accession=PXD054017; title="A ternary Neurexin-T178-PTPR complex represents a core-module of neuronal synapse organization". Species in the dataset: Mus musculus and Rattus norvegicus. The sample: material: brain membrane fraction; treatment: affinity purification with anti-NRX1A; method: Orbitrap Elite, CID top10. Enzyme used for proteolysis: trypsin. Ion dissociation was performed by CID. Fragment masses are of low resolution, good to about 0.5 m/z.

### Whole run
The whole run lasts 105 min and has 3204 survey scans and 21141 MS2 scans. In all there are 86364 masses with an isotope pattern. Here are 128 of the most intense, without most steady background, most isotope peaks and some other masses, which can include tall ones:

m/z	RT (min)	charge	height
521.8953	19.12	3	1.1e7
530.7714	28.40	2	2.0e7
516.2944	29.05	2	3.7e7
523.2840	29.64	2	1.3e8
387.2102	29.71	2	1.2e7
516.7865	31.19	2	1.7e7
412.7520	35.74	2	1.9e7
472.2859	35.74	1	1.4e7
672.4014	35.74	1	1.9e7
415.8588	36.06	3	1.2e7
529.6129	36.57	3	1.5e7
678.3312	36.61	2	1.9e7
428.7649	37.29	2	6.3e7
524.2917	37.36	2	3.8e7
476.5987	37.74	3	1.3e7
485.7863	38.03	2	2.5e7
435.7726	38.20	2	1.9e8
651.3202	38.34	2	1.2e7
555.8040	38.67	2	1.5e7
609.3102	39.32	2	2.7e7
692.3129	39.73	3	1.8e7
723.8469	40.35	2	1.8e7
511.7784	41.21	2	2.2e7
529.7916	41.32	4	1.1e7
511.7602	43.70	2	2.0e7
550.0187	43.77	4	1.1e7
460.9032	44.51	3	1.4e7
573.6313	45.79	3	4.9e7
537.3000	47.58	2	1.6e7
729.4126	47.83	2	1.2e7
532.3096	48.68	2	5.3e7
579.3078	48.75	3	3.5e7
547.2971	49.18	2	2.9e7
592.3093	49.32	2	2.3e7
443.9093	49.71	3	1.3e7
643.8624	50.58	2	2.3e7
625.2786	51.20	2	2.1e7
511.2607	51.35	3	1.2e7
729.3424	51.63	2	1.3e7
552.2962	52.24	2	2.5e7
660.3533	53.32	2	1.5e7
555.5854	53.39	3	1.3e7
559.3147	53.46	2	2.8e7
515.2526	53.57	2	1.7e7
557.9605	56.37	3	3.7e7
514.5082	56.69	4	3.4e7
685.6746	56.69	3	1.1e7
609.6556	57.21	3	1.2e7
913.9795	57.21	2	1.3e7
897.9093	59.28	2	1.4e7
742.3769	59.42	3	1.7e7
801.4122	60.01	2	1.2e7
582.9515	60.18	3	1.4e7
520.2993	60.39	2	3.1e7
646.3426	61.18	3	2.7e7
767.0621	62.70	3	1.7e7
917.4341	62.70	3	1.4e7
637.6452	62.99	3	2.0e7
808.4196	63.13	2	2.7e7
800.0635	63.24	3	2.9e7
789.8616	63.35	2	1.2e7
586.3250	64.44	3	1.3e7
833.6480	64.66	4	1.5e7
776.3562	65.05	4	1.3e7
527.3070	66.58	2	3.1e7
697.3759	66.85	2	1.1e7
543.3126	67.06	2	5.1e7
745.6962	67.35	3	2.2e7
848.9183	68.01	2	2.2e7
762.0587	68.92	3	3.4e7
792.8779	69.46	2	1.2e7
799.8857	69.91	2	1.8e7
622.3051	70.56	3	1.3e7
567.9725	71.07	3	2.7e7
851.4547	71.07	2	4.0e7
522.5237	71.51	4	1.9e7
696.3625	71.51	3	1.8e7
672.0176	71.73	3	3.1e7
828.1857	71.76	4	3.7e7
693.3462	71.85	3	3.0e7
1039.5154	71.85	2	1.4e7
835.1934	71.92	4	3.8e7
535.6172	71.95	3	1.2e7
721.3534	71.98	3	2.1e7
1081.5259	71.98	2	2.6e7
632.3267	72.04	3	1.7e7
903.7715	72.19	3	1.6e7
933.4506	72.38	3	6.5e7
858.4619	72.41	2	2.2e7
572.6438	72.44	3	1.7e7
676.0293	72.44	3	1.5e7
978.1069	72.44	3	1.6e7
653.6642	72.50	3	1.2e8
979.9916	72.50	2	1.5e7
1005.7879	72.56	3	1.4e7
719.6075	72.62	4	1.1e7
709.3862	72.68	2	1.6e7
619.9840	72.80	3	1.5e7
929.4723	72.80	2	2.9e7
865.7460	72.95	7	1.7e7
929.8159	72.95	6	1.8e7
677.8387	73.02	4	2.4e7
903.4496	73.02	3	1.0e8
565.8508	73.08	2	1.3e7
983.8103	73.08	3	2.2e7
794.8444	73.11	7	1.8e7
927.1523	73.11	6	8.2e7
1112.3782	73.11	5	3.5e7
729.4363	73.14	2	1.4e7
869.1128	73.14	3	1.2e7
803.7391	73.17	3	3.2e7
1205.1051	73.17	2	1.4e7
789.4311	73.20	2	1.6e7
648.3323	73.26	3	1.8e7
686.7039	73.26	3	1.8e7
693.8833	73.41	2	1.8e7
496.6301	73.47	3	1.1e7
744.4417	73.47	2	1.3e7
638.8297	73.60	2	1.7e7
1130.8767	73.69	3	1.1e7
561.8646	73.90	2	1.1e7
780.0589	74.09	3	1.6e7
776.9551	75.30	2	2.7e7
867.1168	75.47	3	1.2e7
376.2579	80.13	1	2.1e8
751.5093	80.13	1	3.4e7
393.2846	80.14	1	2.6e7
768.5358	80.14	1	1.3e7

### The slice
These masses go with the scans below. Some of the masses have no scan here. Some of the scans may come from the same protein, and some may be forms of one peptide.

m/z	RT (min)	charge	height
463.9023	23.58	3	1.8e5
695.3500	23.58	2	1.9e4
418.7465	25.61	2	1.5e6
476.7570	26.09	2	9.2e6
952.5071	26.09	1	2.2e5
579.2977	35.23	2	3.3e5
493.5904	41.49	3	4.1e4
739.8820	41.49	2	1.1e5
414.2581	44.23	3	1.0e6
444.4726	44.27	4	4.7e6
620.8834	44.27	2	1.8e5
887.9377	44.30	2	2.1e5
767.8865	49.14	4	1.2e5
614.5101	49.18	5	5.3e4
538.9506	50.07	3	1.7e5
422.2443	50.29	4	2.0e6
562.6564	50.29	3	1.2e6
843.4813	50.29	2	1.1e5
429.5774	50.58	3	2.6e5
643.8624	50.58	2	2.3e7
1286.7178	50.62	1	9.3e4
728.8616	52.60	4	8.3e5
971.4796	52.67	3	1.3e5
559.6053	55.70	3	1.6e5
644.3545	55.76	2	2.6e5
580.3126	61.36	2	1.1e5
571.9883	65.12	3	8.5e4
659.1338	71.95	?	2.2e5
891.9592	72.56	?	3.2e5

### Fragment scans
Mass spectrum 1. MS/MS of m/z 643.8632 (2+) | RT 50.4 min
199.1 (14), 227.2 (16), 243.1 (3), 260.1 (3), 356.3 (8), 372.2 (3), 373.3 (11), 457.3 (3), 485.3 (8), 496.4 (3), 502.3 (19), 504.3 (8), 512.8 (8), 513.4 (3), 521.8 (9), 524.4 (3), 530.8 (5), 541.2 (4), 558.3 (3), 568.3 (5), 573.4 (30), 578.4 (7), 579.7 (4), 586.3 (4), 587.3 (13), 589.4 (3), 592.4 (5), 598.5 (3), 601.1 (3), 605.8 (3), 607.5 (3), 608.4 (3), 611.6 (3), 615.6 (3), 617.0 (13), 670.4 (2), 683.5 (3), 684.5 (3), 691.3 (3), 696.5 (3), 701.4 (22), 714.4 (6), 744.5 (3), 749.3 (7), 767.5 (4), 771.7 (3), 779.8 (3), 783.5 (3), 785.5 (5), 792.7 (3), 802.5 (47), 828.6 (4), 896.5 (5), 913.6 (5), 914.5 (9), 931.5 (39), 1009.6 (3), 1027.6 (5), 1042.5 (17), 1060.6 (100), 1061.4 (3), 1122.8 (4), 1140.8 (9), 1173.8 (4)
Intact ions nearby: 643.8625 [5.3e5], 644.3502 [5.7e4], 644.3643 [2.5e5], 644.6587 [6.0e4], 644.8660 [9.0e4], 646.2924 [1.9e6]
ID: LLEETQAELLK
P(correct): 0.99
Annotation: {"y2": 260.1, "y3": 373.3, "y4": 502.3, "y5": 573.4, "y6": 701.4, "y7": 802.5, "y8": 931.5, "y9": 1060.6, "y9++": 530.8, "y10++": 587.3, "b2": 227.2, "b5": 586.3, "b6": 714.4, "b8": 914.5, "b9": 1027.6, "b10": 1140.8, "y6-H2O": 683.5, "y6-NH3": 684.5, "y8-H2O": 913.6, "y9-H2O": 1042.5, "y9-H2O++": 521.8, "b5-H2O": 568.3, "b6-H2O": 696.5, "b7-H2O": 767.5, "b8-H2O": 896.5, "b9-H2O": 1009.6, "a2": 199.1, "a5": 558.3}

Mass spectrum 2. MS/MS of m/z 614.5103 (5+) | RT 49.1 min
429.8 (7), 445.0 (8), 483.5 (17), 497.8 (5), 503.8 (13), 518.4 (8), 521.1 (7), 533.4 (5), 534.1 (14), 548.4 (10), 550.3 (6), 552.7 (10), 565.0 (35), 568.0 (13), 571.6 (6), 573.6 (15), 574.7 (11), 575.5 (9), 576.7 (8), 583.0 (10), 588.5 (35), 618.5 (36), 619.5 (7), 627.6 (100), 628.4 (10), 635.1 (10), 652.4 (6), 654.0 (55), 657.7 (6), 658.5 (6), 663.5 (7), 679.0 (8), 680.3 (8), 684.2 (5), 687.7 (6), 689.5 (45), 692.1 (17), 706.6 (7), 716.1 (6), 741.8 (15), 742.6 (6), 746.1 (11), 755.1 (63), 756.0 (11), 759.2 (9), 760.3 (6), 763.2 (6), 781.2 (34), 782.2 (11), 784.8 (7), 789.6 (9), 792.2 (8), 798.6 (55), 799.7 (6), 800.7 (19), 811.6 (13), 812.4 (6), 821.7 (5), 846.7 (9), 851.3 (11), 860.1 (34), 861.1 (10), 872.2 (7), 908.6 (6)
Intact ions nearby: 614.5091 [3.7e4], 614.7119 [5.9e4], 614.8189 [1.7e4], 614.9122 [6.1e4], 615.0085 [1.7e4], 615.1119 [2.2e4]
ID: RAVSEVVRPASTPPIMASAIKDEDDEER
P(correct): 0.99
Annotation: {"y4": 548.4, "y6": 792.2, "y8++": 518.4, "y11++": 654.0, "y12++": 689.5, "y13++": 755.1, "y14++": 811.6, "y15++": 860.1, "y16++": 908.6, "b12++": 627.6, "b15++": 781.2, "b16++": 846.7, "b16+++": 565.0, "b17+++": 588.5}

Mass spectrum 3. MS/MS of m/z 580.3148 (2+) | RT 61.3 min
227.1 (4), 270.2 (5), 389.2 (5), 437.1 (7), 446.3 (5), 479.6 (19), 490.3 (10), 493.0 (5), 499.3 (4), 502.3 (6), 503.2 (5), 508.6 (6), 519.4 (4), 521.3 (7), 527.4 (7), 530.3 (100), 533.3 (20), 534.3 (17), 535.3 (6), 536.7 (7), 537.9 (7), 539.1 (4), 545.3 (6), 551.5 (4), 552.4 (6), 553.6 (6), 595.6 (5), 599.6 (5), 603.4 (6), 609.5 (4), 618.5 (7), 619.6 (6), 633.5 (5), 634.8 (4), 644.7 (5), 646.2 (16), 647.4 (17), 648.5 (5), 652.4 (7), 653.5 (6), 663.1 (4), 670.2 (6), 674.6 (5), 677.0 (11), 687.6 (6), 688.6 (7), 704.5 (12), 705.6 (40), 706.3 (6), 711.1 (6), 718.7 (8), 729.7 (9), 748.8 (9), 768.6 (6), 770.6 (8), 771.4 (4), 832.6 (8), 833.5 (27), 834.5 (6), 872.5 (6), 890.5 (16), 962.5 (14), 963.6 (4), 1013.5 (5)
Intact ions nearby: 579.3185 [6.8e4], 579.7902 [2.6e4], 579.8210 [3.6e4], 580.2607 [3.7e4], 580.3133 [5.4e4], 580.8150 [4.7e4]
ID: (+27.99)-QLGETLTELK
P(correct): 0.90
Annotation: {"y3": 389.2, "y4": 490.3, "y5": 603.4, "y6": 704.5, "y7": 833.5, "y8": 890.5, "b2": 270.2, "b6": 670.2, "b9": 1013.5, "b6-H2O": 652.4, "y7 M+1": 834.5}

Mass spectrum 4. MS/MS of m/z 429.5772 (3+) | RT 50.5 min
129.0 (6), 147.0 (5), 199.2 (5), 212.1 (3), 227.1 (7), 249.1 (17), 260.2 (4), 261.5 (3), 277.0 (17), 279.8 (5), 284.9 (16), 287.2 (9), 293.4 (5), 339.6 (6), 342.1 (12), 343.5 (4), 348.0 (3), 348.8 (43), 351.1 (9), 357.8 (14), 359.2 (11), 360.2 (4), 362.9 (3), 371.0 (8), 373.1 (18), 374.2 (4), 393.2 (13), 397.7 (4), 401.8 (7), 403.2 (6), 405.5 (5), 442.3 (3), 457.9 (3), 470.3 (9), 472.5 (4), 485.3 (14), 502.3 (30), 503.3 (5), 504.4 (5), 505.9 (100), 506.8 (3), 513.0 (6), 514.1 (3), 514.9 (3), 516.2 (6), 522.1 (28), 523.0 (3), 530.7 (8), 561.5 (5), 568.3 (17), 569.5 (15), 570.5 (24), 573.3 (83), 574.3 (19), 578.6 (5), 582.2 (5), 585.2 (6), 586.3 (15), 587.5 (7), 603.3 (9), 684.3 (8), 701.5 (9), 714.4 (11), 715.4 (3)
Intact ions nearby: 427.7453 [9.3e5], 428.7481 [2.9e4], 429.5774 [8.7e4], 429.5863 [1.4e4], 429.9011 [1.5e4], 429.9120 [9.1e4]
Same neutral mass as scan 1, at another charge and at about the same time. Recurring here: that scan's b5, b6, y2, y3, y4, y5, y6 and y9++.
ID: LLEETQAELLK
P(correct): 0.99
Annotation: {"y1": 147.0, "y2": 260.2, "y3": 373.1, "y4": 502.3, "y5": 573.3, "y5++": 287.2, "y6": 701.5, "y6++": 351.1, "y7++": 401.8, "y9++": 530.7, "b2": 227.1, "b4": 485.3, "b5": 586.3, "b6": 714.4, "b6++": 357.8, "y6-NH3": 684.3, "b5-H2O": 568.3, "b5-H2O++": 284.9, "b6-H2O++": 348.8, "a2": 199.2, "y3 M+1": 374.2, "y4 M+1": 503.3, "y5 M+1": 574.3, "b6 M+1": 715.4}

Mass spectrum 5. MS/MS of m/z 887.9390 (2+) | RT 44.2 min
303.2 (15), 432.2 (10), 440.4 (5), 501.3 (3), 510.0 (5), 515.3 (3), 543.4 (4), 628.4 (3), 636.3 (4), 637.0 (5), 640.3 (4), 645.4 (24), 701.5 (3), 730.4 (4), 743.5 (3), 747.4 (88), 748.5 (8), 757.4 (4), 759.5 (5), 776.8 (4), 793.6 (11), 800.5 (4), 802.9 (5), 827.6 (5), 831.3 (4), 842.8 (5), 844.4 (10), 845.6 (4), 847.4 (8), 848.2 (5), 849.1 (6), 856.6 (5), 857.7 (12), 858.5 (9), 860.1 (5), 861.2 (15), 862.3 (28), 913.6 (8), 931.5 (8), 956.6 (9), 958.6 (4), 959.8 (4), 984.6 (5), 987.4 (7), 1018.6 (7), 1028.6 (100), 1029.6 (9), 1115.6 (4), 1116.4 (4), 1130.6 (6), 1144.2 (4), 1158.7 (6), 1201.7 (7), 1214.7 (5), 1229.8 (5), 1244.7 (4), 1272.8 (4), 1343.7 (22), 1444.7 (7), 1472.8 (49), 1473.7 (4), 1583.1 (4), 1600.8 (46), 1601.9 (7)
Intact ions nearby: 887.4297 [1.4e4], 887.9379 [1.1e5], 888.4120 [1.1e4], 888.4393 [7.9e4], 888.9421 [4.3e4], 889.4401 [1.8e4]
ID: AVSVEAAERDWEEKR
P(correct): 0.99
Annotation: {"y2": 303.2, "y3": 432.2, "y5": 747.4, "y6": 862.3, "y7": 1018.6, "y7++": 510.0, "y10++": 645.4, "y12++": 759.5, "y13++": 802.9, "b7": 628.4, "b8": 757.4, "b9": 913.6, "b10": 1028.6, "b11": 1214.7, "b12": 1343.7, "b13": 1472.8, "b14": 1600.8, "y4-H2O": 543.4, "y5-NH3": 730.4, "y6-H2O": 844.4, "y8-NH3": 1130.6, "a13": 1444.7, "y5 M+1": 748.5, "y6-H2O M+1": 845.6, "b10 M+1": 1029.6, "b13 M+1": 1473.7, "b14 M+1": 1601.9}

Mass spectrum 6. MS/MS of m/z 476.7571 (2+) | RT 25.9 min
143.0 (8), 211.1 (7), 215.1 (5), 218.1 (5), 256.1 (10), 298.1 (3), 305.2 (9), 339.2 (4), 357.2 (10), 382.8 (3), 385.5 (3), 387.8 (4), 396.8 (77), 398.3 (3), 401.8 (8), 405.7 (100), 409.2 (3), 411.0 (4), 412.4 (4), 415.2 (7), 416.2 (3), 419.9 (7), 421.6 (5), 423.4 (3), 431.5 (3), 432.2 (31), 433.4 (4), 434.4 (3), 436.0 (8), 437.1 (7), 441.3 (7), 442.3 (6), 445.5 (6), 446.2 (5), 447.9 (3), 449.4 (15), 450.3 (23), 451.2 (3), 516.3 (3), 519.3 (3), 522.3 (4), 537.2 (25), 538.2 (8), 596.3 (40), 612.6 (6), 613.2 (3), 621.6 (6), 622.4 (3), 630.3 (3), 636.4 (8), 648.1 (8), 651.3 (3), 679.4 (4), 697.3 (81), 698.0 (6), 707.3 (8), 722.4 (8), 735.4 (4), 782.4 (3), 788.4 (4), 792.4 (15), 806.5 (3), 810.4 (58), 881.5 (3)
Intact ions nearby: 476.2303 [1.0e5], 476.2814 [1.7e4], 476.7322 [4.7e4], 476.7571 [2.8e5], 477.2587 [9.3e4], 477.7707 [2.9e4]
ID: AALTQYSAK
P(correct): 0.95
Annotation: {"y2": 218.1, "y3": 305.2, "y5": 596.3, "y6": 697.3, "y7": 810.4, "y7++": 405.7, "y8": 881.5, "b2": 143.0, "b3": 256.1, "b4": 357.2, "b7": 735.4, "b8": 806.5, "y4-H2O": 450.3, "y7-H2O": 792.4, "y7-H2O++": 396.8, "y8-H2O++": 432.2, "b4-H2O": 339.2, "b6-H2O": 630.3, "b8-H2O": 788.4, "a7": 707.3}

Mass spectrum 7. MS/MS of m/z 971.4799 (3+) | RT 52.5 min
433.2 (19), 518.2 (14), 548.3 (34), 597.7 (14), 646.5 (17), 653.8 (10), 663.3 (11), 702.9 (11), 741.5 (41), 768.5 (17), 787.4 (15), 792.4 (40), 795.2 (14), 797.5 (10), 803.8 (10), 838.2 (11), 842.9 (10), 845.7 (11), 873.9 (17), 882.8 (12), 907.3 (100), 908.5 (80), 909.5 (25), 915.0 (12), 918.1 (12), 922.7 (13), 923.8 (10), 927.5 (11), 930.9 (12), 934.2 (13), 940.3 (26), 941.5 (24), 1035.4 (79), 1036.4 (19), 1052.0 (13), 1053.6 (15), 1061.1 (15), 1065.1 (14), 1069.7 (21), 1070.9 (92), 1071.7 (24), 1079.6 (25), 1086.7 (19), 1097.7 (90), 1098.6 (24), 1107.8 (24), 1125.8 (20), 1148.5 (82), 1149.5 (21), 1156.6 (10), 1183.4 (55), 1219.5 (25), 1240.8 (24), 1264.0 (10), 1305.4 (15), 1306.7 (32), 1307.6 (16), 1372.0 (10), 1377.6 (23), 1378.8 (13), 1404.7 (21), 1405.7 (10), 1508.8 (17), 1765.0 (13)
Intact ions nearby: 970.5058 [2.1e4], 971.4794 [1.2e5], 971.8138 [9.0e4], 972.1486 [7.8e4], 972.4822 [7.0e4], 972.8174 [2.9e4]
Relative to scan 2, this peptide measures about 156.10 Da lighter. Shared peaks include that scan's y4, y6, y8++ and y11++. Shifted by that mass, divided by the ion's charge: that scan's b15++ to 702.9 (b14++ here), b16++ to 768.5 (b15++ here).
ID: AVSEVVRPASTPPIMASAIKDEDDEER
P(correct): 0.99
Annotation: {"y3": 433.2, "y4": 548.3, "y5": 663.3, "y6": 792.4, "y7": 907.3, "y8": 1035.4, "y8++": 518.2, "y9": 1148.5, "y10": 1219.5, "y11": 1306.7, "y11++": 653.8, "y12": 1377.6, "y13": 1508.8, "y20++": 1086.7, "y23++": 1264.0, "y23+++": 842.9, "y25++": 1372.0, "y25+++": 915.0, "b7": 741.5, "b11": 1097.7, "b13++": 646.5, "b14": 1404.7, "b14++": 702.9, "b15++": 768.5, "b18": 1765.0, "b21++": 1061.1, "b22++": 1125.8, "b23++": 1183.4, "b24++": 1240.8, "b25++": 1305.4, "b11-H2O": 1079.6, "b16++ or y22-H2O+++": 803.8, "y8 M+1": 1036.4, "b11 M+1": 1098.6, "y9 M+1": 1149.5, "y11 M+1": 1307.6, "y12 M+1": 1378.8, "b14 M+1": 1405.7}

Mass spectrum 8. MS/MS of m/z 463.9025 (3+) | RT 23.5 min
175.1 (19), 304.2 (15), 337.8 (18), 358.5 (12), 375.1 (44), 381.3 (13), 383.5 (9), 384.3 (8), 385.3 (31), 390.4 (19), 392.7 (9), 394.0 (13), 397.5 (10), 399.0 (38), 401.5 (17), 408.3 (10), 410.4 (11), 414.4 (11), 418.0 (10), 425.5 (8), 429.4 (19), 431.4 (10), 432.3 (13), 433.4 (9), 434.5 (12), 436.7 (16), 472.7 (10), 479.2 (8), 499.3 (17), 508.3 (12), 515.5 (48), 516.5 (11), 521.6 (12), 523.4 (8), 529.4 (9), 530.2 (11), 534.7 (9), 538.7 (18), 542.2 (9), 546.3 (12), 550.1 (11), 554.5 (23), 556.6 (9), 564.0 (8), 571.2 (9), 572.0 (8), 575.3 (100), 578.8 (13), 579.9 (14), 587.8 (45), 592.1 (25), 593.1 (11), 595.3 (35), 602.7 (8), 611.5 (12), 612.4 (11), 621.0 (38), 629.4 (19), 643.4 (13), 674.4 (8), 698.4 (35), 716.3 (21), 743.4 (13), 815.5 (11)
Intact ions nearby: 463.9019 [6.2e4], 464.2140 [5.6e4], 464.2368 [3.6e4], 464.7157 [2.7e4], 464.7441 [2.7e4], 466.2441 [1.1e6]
ID: NTDKAVSVEAAER
P(correct): 0.99
Annotation: {"y1": 175.1, "y2": 304.2, "y3": 375.1, "y5": 575.3, "y6": 674.4, "y6++": 337.8, "y7++": 381.3, "y11++": 587.8, "b5": 530.2, "b6": 629.4, "b7": 716.3, "b8++": 408.3, "b9++": 472.7, "b10++": 508.3, "b7-H2O": 698.4}

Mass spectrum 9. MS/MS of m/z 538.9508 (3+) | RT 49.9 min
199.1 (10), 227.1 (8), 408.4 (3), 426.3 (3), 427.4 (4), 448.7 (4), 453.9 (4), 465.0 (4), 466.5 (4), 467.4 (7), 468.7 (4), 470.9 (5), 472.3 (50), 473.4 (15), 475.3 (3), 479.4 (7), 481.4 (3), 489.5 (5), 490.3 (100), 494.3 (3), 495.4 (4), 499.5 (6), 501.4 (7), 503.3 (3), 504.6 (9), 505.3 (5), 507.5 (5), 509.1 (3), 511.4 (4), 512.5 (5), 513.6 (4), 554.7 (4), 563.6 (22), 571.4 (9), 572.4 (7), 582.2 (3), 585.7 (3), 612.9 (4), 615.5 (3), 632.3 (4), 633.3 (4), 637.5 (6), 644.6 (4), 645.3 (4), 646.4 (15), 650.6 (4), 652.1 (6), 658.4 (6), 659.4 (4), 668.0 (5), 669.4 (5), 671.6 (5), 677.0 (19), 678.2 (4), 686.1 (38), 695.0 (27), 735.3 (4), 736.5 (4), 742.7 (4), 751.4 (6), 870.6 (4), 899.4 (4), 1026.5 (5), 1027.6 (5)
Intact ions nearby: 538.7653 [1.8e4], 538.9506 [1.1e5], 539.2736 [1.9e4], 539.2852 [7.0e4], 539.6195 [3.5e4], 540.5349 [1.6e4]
ID: IIAELESGGSSVPPMK
P(correct): 0.99
Annotation: {"y4": 472.3, "y5": 571.4, "y6": 658.4, "y14++": 695.0, "y15++": 751.4, "b2": 227.1, "b4": 427.4, "b9": 870.6, "y14-H2O++": 686.1, "b12-H2O++": 563.6, "a2": 199.1, "y4 M+1": 473.4}

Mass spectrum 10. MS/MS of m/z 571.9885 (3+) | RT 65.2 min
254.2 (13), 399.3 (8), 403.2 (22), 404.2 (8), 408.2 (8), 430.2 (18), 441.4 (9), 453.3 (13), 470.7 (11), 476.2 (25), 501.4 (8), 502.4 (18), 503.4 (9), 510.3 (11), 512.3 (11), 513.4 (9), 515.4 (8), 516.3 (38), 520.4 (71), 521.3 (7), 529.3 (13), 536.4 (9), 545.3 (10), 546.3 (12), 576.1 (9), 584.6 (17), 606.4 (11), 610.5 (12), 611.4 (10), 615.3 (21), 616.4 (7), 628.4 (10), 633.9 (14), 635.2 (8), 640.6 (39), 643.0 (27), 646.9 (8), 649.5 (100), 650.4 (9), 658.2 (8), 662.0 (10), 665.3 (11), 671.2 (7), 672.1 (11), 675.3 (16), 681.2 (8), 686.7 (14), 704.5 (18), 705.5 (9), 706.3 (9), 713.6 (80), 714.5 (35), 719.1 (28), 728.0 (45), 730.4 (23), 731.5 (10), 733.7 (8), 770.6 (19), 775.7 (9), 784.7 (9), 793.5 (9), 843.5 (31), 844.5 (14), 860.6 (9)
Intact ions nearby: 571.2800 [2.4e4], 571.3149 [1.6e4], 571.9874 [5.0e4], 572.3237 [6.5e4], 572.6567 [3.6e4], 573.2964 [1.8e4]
ID: (+27.99)-FLKEEPQRLDGLLK
P(correct): 0.80
Next best: something unlisted (0.20)
Annotation: {"y4": 430.2, "y5": 545.3, "y7++": 408.2, "y9++": 520.4, "y11++": 649.5, "y12++": 713.6, "b4": 546.3, "b5": 675.3, "b10++": 643.0, "b11++": 671.2, "b12++": 728.0, "b13++": 784.7, "b4-NH3 or b8++": 529.3}

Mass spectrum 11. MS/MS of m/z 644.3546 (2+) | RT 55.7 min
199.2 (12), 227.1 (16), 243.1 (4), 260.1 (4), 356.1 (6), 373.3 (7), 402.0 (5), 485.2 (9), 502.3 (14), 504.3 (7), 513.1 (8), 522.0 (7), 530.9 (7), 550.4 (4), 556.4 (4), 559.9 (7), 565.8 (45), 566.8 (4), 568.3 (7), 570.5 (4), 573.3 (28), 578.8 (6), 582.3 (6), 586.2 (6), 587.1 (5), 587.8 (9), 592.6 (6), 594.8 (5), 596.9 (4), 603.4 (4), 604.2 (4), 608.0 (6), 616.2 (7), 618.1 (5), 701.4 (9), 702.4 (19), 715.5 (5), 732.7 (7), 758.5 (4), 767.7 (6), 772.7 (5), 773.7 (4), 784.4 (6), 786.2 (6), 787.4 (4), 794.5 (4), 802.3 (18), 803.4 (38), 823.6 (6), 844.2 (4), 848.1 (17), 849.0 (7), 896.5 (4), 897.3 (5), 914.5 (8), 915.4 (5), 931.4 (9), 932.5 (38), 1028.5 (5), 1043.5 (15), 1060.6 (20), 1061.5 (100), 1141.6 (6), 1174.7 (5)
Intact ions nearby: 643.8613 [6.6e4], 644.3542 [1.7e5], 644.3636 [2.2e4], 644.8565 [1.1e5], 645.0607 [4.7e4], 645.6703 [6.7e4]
Compared with scan 1, the neutral mass is about 0.98 Da heavier. The peaks in common include scan 1's b2, b5, y2, y3, y4, y5 and y10++.
ID: LLEETQ(+0.98)AELLK
P(correct): 0.99
Annotation: {"y2": 260.1, "y3": 373.3, "y4": 502.3, "y5": 573.3, "y6": 702.4, "y7": 803.4, "y8": 932.5, "y9": 1061.5, "y10": 1174.7, "y10++": 587.8, "b2": 227.1, "b4": 485.2, "b5": 586.2, "b9": 1028.5, "b10": 1141.6, "y2-NH3": 243.1, "y8-H2O": 914.5, "y9-H2O": 1043.5, "b5-H2O": 568.3, "b8-H2O": 897.3, "a2": 199.2}

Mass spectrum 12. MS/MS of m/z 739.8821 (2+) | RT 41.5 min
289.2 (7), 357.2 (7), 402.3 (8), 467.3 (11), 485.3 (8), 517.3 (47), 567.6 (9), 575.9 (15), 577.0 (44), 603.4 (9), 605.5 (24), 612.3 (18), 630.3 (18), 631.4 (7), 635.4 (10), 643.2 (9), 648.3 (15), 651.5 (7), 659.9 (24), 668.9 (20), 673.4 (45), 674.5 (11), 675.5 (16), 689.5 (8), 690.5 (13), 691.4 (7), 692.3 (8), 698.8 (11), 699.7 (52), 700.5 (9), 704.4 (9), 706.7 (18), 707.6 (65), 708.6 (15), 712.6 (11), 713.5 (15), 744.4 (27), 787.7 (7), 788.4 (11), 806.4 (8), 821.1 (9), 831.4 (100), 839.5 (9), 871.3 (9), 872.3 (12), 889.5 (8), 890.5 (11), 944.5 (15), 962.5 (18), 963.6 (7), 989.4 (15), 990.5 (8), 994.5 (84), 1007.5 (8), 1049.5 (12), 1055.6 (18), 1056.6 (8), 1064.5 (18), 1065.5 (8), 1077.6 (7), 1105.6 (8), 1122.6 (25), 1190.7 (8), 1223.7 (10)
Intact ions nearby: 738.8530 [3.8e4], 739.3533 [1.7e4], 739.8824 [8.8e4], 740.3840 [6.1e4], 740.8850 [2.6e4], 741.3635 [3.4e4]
Against scan 6, this peptide measures about 526.25 Da heavier. The peaks in common include scan 6's b4 and b8. Moved by the same mass, divided by the ion's charge: scan 6's y2 to 744.4 (y6 here), y3 to 831.4 (y7 here), y5 to 1122.6 (y9 here), y6 to 1223.7 (y10 here), y7++ to 668.9 (y11++ here).
ID: AALTQYSAK(+27.99)DINR
P(correct): 0.90
Annotation: {"y2": 289.2, "y3": 402.3, "y4": 517.3, "y5": 673.4, "y6": 744.4, "y7": 831.4, "y8": 994.5, "y9": 1122.6, "y10": 1223.7, "y10++": 612.3, "y11++": 668.9, "y12++": 704.4, "b4": 357.2, "b5": 485.3, "b6": 648.3, "b8": 806.4, "b9": 962.5, "b10": 1077.6, "b11": 1190.7, "y9-NH3": 1105.6, "b5-H2O": 467.3, "b6-H2O": 630.3, "b8-H2O": 788.4, "b9-H2O": 944.5, "a10": 1049.5, "y5 M+1": 674.5, "b9 M+1": 963.6}

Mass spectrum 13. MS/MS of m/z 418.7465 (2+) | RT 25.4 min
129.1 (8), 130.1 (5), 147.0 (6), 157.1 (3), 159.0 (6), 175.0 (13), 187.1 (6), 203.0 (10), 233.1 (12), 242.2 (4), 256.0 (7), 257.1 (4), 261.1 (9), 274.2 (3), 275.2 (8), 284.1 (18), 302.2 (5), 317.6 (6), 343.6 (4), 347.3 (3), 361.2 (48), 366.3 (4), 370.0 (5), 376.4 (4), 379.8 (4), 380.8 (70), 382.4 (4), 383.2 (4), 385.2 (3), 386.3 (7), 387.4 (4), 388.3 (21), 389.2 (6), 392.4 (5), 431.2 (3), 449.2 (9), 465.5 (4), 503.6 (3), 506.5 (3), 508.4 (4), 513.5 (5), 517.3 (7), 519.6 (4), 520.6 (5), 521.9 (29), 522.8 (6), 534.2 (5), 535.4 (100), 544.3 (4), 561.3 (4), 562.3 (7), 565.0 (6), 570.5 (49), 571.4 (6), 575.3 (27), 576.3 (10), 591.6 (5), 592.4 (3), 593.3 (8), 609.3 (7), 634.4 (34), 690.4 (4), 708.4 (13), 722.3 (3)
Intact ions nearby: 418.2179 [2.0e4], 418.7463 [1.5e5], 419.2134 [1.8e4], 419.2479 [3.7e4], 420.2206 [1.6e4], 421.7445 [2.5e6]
ID: DSVFIKK
P(correct): 0.99
Annotation: {"y1": 147.0, "y2": 275.2, "y3": 388.3, "y4": 535.4, "y5": 634.4, "y6++": 361.2, "b2": 203.0, "b3": 302.2, "b4": 449.2, "b5": 562.3, "b6": 690.4, "y1-H2O": 129.1, "b3-H2O": 284.1, "b4-H2O": 431.2, "b5-H2O": 544.3, "a2": 175.0, "a3": 274.2, "y3 M+1": 389.2}

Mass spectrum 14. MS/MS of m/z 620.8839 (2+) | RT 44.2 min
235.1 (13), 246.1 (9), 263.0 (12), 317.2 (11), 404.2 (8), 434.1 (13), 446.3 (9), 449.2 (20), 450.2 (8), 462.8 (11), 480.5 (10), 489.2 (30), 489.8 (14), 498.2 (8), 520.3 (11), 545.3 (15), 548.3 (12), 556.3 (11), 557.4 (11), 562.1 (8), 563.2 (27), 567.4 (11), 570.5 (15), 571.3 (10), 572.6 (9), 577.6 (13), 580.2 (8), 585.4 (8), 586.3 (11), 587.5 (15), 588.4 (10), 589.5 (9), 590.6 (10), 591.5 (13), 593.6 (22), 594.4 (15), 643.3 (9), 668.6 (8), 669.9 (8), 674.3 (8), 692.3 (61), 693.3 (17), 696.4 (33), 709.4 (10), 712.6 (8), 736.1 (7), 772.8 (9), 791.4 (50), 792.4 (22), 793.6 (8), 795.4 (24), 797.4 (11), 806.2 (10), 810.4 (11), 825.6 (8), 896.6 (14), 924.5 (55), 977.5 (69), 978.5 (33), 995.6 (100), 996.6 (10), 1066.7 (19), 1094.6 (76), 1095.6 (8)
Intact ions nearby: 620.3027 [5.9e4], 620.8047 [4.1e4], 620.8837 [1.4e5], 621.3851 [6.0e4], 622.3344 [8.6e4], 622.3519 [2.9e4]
ID: VVLRVEVEAVK
P(correct): 0.99
Annotation: {"y2": 246.1, "y3": 317.2, "y4": 446.3, "y5": 545.3, "y6": 674.3, "b5": 567.4, "b6": 696.4, "b7": 795.4, "b8": 924.5, "b9": 995.6, "b9++": 498.2, "b10": 1094.6, "b9-H2O": 977.5, "b9-H2O M+1": 978.5, "b9 M+1": 996.6, "b10 M+1": 1095.6}

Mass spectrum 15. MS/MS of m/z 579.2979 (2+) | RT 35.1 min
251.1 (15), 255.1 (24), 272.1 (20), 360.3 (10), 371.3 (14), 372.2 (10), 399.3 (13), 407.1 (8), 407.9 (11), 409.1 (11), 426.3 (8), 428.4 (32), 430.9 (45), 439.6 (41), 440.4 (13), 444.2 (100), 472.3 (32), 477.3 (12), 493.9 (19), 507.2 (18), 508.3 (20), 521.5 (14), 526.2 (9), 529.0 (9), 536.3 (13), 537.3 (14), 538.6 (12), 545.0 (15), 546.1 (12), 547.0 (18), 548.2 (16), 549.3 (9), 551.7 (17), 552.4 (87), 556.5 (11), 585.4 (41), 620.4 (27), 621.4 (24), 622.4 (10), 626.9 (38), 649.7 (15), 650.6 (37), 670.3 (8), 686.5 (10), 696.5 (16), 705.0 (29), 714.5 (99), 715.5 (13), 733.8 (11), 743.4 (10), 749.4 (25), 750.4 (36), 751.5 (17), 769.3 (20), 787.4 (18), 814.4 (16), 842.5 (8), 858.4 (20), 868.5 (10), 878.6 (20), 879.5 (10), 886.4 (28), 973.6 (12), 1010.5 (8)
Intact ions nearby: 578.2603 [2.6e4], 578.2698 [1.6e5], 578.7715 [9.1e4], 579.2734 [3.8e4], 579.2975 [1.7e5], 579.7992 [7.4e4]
ID: (+27.99)-RGSDELTVPR
P(correct): 0.85
Next best: something unlisted (0.15)
Annotation: {"y2": 272.1, "y3": 371.3, "y4": 472.3, "y5": 585.4, "y6": 714.5, "y9": 973.6, "b4": 444.2, "b6": 686.5, "b7": 787.4, "b8": 886.4, "b4-H2O": 426.3, "b7-H2O": 769.3, "b8-H2O": 868.5, "y6 M+1": 715.5}

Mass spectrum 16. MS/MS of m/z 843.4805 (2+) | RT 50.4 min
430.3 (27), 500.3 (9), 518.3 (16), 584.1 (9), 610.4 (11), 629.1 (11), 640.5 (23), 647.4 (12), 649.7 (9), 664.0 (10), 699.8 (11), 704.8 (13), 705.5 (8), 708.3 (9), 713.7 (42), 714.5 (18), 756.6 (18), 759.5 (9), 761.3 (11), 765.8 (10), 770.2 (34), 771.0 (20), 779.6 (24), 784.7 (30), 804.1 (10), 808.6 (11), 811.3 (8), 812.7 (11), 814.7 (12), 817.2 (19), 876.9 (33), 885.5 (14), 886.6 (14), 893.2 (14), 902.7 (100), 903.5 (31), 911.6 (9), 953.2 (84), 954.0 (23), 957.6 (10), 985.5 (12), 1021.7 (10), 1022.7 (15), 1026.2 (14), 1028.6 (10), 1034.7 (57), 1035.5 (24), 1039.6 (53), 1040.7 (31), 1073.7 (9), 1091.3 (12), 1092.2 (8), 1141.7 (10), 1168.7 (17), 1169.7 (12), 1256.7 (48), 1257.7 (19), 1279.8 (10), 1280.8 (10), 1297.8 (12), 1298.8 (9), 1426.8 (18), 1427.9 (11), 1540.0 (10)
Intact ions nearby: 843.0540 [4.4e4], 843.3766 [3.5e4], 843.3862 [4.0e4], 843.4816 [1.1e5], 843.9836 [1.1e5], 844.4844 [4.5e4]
ID: FLKEEPQRLDGLLK
P(correct): 0.99
Annotation: {"y4": 430.3, "y9": 1039.6, "y10": 1168.7, "y11": 1297.8, "y11++": 649.7, "y12++": 713.7, "y13++": 770.2, "b4": 518.3, "b5": 647.4, "b8": 1028.6, "b9": 1141.7, "b10": 1256.7, "b12": 1426.8, "b13": 1540.0, "b4-H2O": 500.3, "y6-H2O or y11-H2O++": 640.5, "y9 M+1": 1040.7, "y10 M+1": 1169.7, "b10 M+1": 1257.7, "y11 M+1": 1298.8, "b12 M+1": 1427.9}

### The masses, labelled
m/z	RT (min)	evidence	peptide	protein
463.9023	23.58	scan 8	NTDKAVSVEAAER	Srcin1
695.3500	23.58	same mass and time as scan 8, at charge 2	NTDKAVSVEAAER	Srcin1
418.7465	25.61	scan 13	DSVFIKK	Srcin1
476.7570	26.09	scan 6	AALTQYSAK	Srcin1
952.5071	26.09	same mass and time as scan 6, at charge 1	AALTQYSAK	Srcin1
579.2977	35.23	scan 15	(+27.99)-RGSDELTVPR	Srcin1
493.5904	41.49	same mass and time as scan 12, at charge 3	AALTQYSAK(+27.99)DINR	Srcin1
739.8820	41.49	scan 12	AALTQYSAK(+27.99)DINR	Srcin1
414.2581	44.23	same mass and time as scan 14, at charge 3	VVLRVEVEAVK	Srcin1
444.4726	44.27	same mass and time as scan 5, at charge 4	AVSVEAAERDWEEKR	Srcin1
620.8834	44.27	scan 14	VVLRVEVEAVK	Srcin1
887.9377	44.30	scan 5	AVSVEAAERDWEEKR	Srcin1
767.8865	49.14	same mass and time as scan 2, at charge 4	RAVSEVVRPASTPPIMASAIKDEDDEER	Srcin1
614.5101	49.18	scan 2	RAVSEVVRPASTPPIMASAIKDEDDEER	Srcin1
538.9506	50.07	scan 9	IIAELESGGSSVPPMK	Srcin1
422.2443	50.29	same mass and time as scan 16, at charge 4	FLKEEPQRLDGLLK	Srcin1
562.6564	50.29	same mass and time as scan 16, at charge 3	FLKEEPQRLDGLLK	Srcin1
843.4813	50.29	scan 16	FLKEEPQRLDGLLK	Srcin1
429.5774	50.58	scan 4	LLEETQAELLK	Srcin1
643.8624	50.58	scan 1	LLEETQAELLK	Srcin1
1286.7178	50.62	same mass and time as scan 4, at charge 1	LLEETQAELLK	Srcin1
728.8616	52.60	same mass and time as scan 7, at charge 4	AVSEVVRPASTPPIMASAIKDEDDEER	Srcin1
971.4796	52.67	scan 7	AVSEVVRPASTPPIMASAIKDEDDEER	Srcin1
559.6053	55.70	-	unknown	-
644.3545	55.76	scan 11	LLEETQ(+0.98)AELLK	Srcin1
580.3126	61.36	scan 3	(+27.99)-QLGETLTELK	Srcin1
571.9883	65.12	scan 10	(+27.99)-FLKEEPQRLDGLLK (uncertain)	Srcin1, if the peptide is right
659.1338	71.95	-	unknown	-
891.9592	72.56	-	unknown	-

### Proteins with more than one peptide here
- Scans 1, 2, 3, 4, 5, 6, 7, 8, 9, 11, 12, 13, 14, 15 and 16: 13 peptides of SRC kinase signaling inhibitor 1 (Srcin1, Q9QWI6). These scans cover residues 835-844, 856-880, 968-1010, 1052-1061, 1101-1107 and 1124-1167 of its 1250 residues. Scan 10 may belong here too.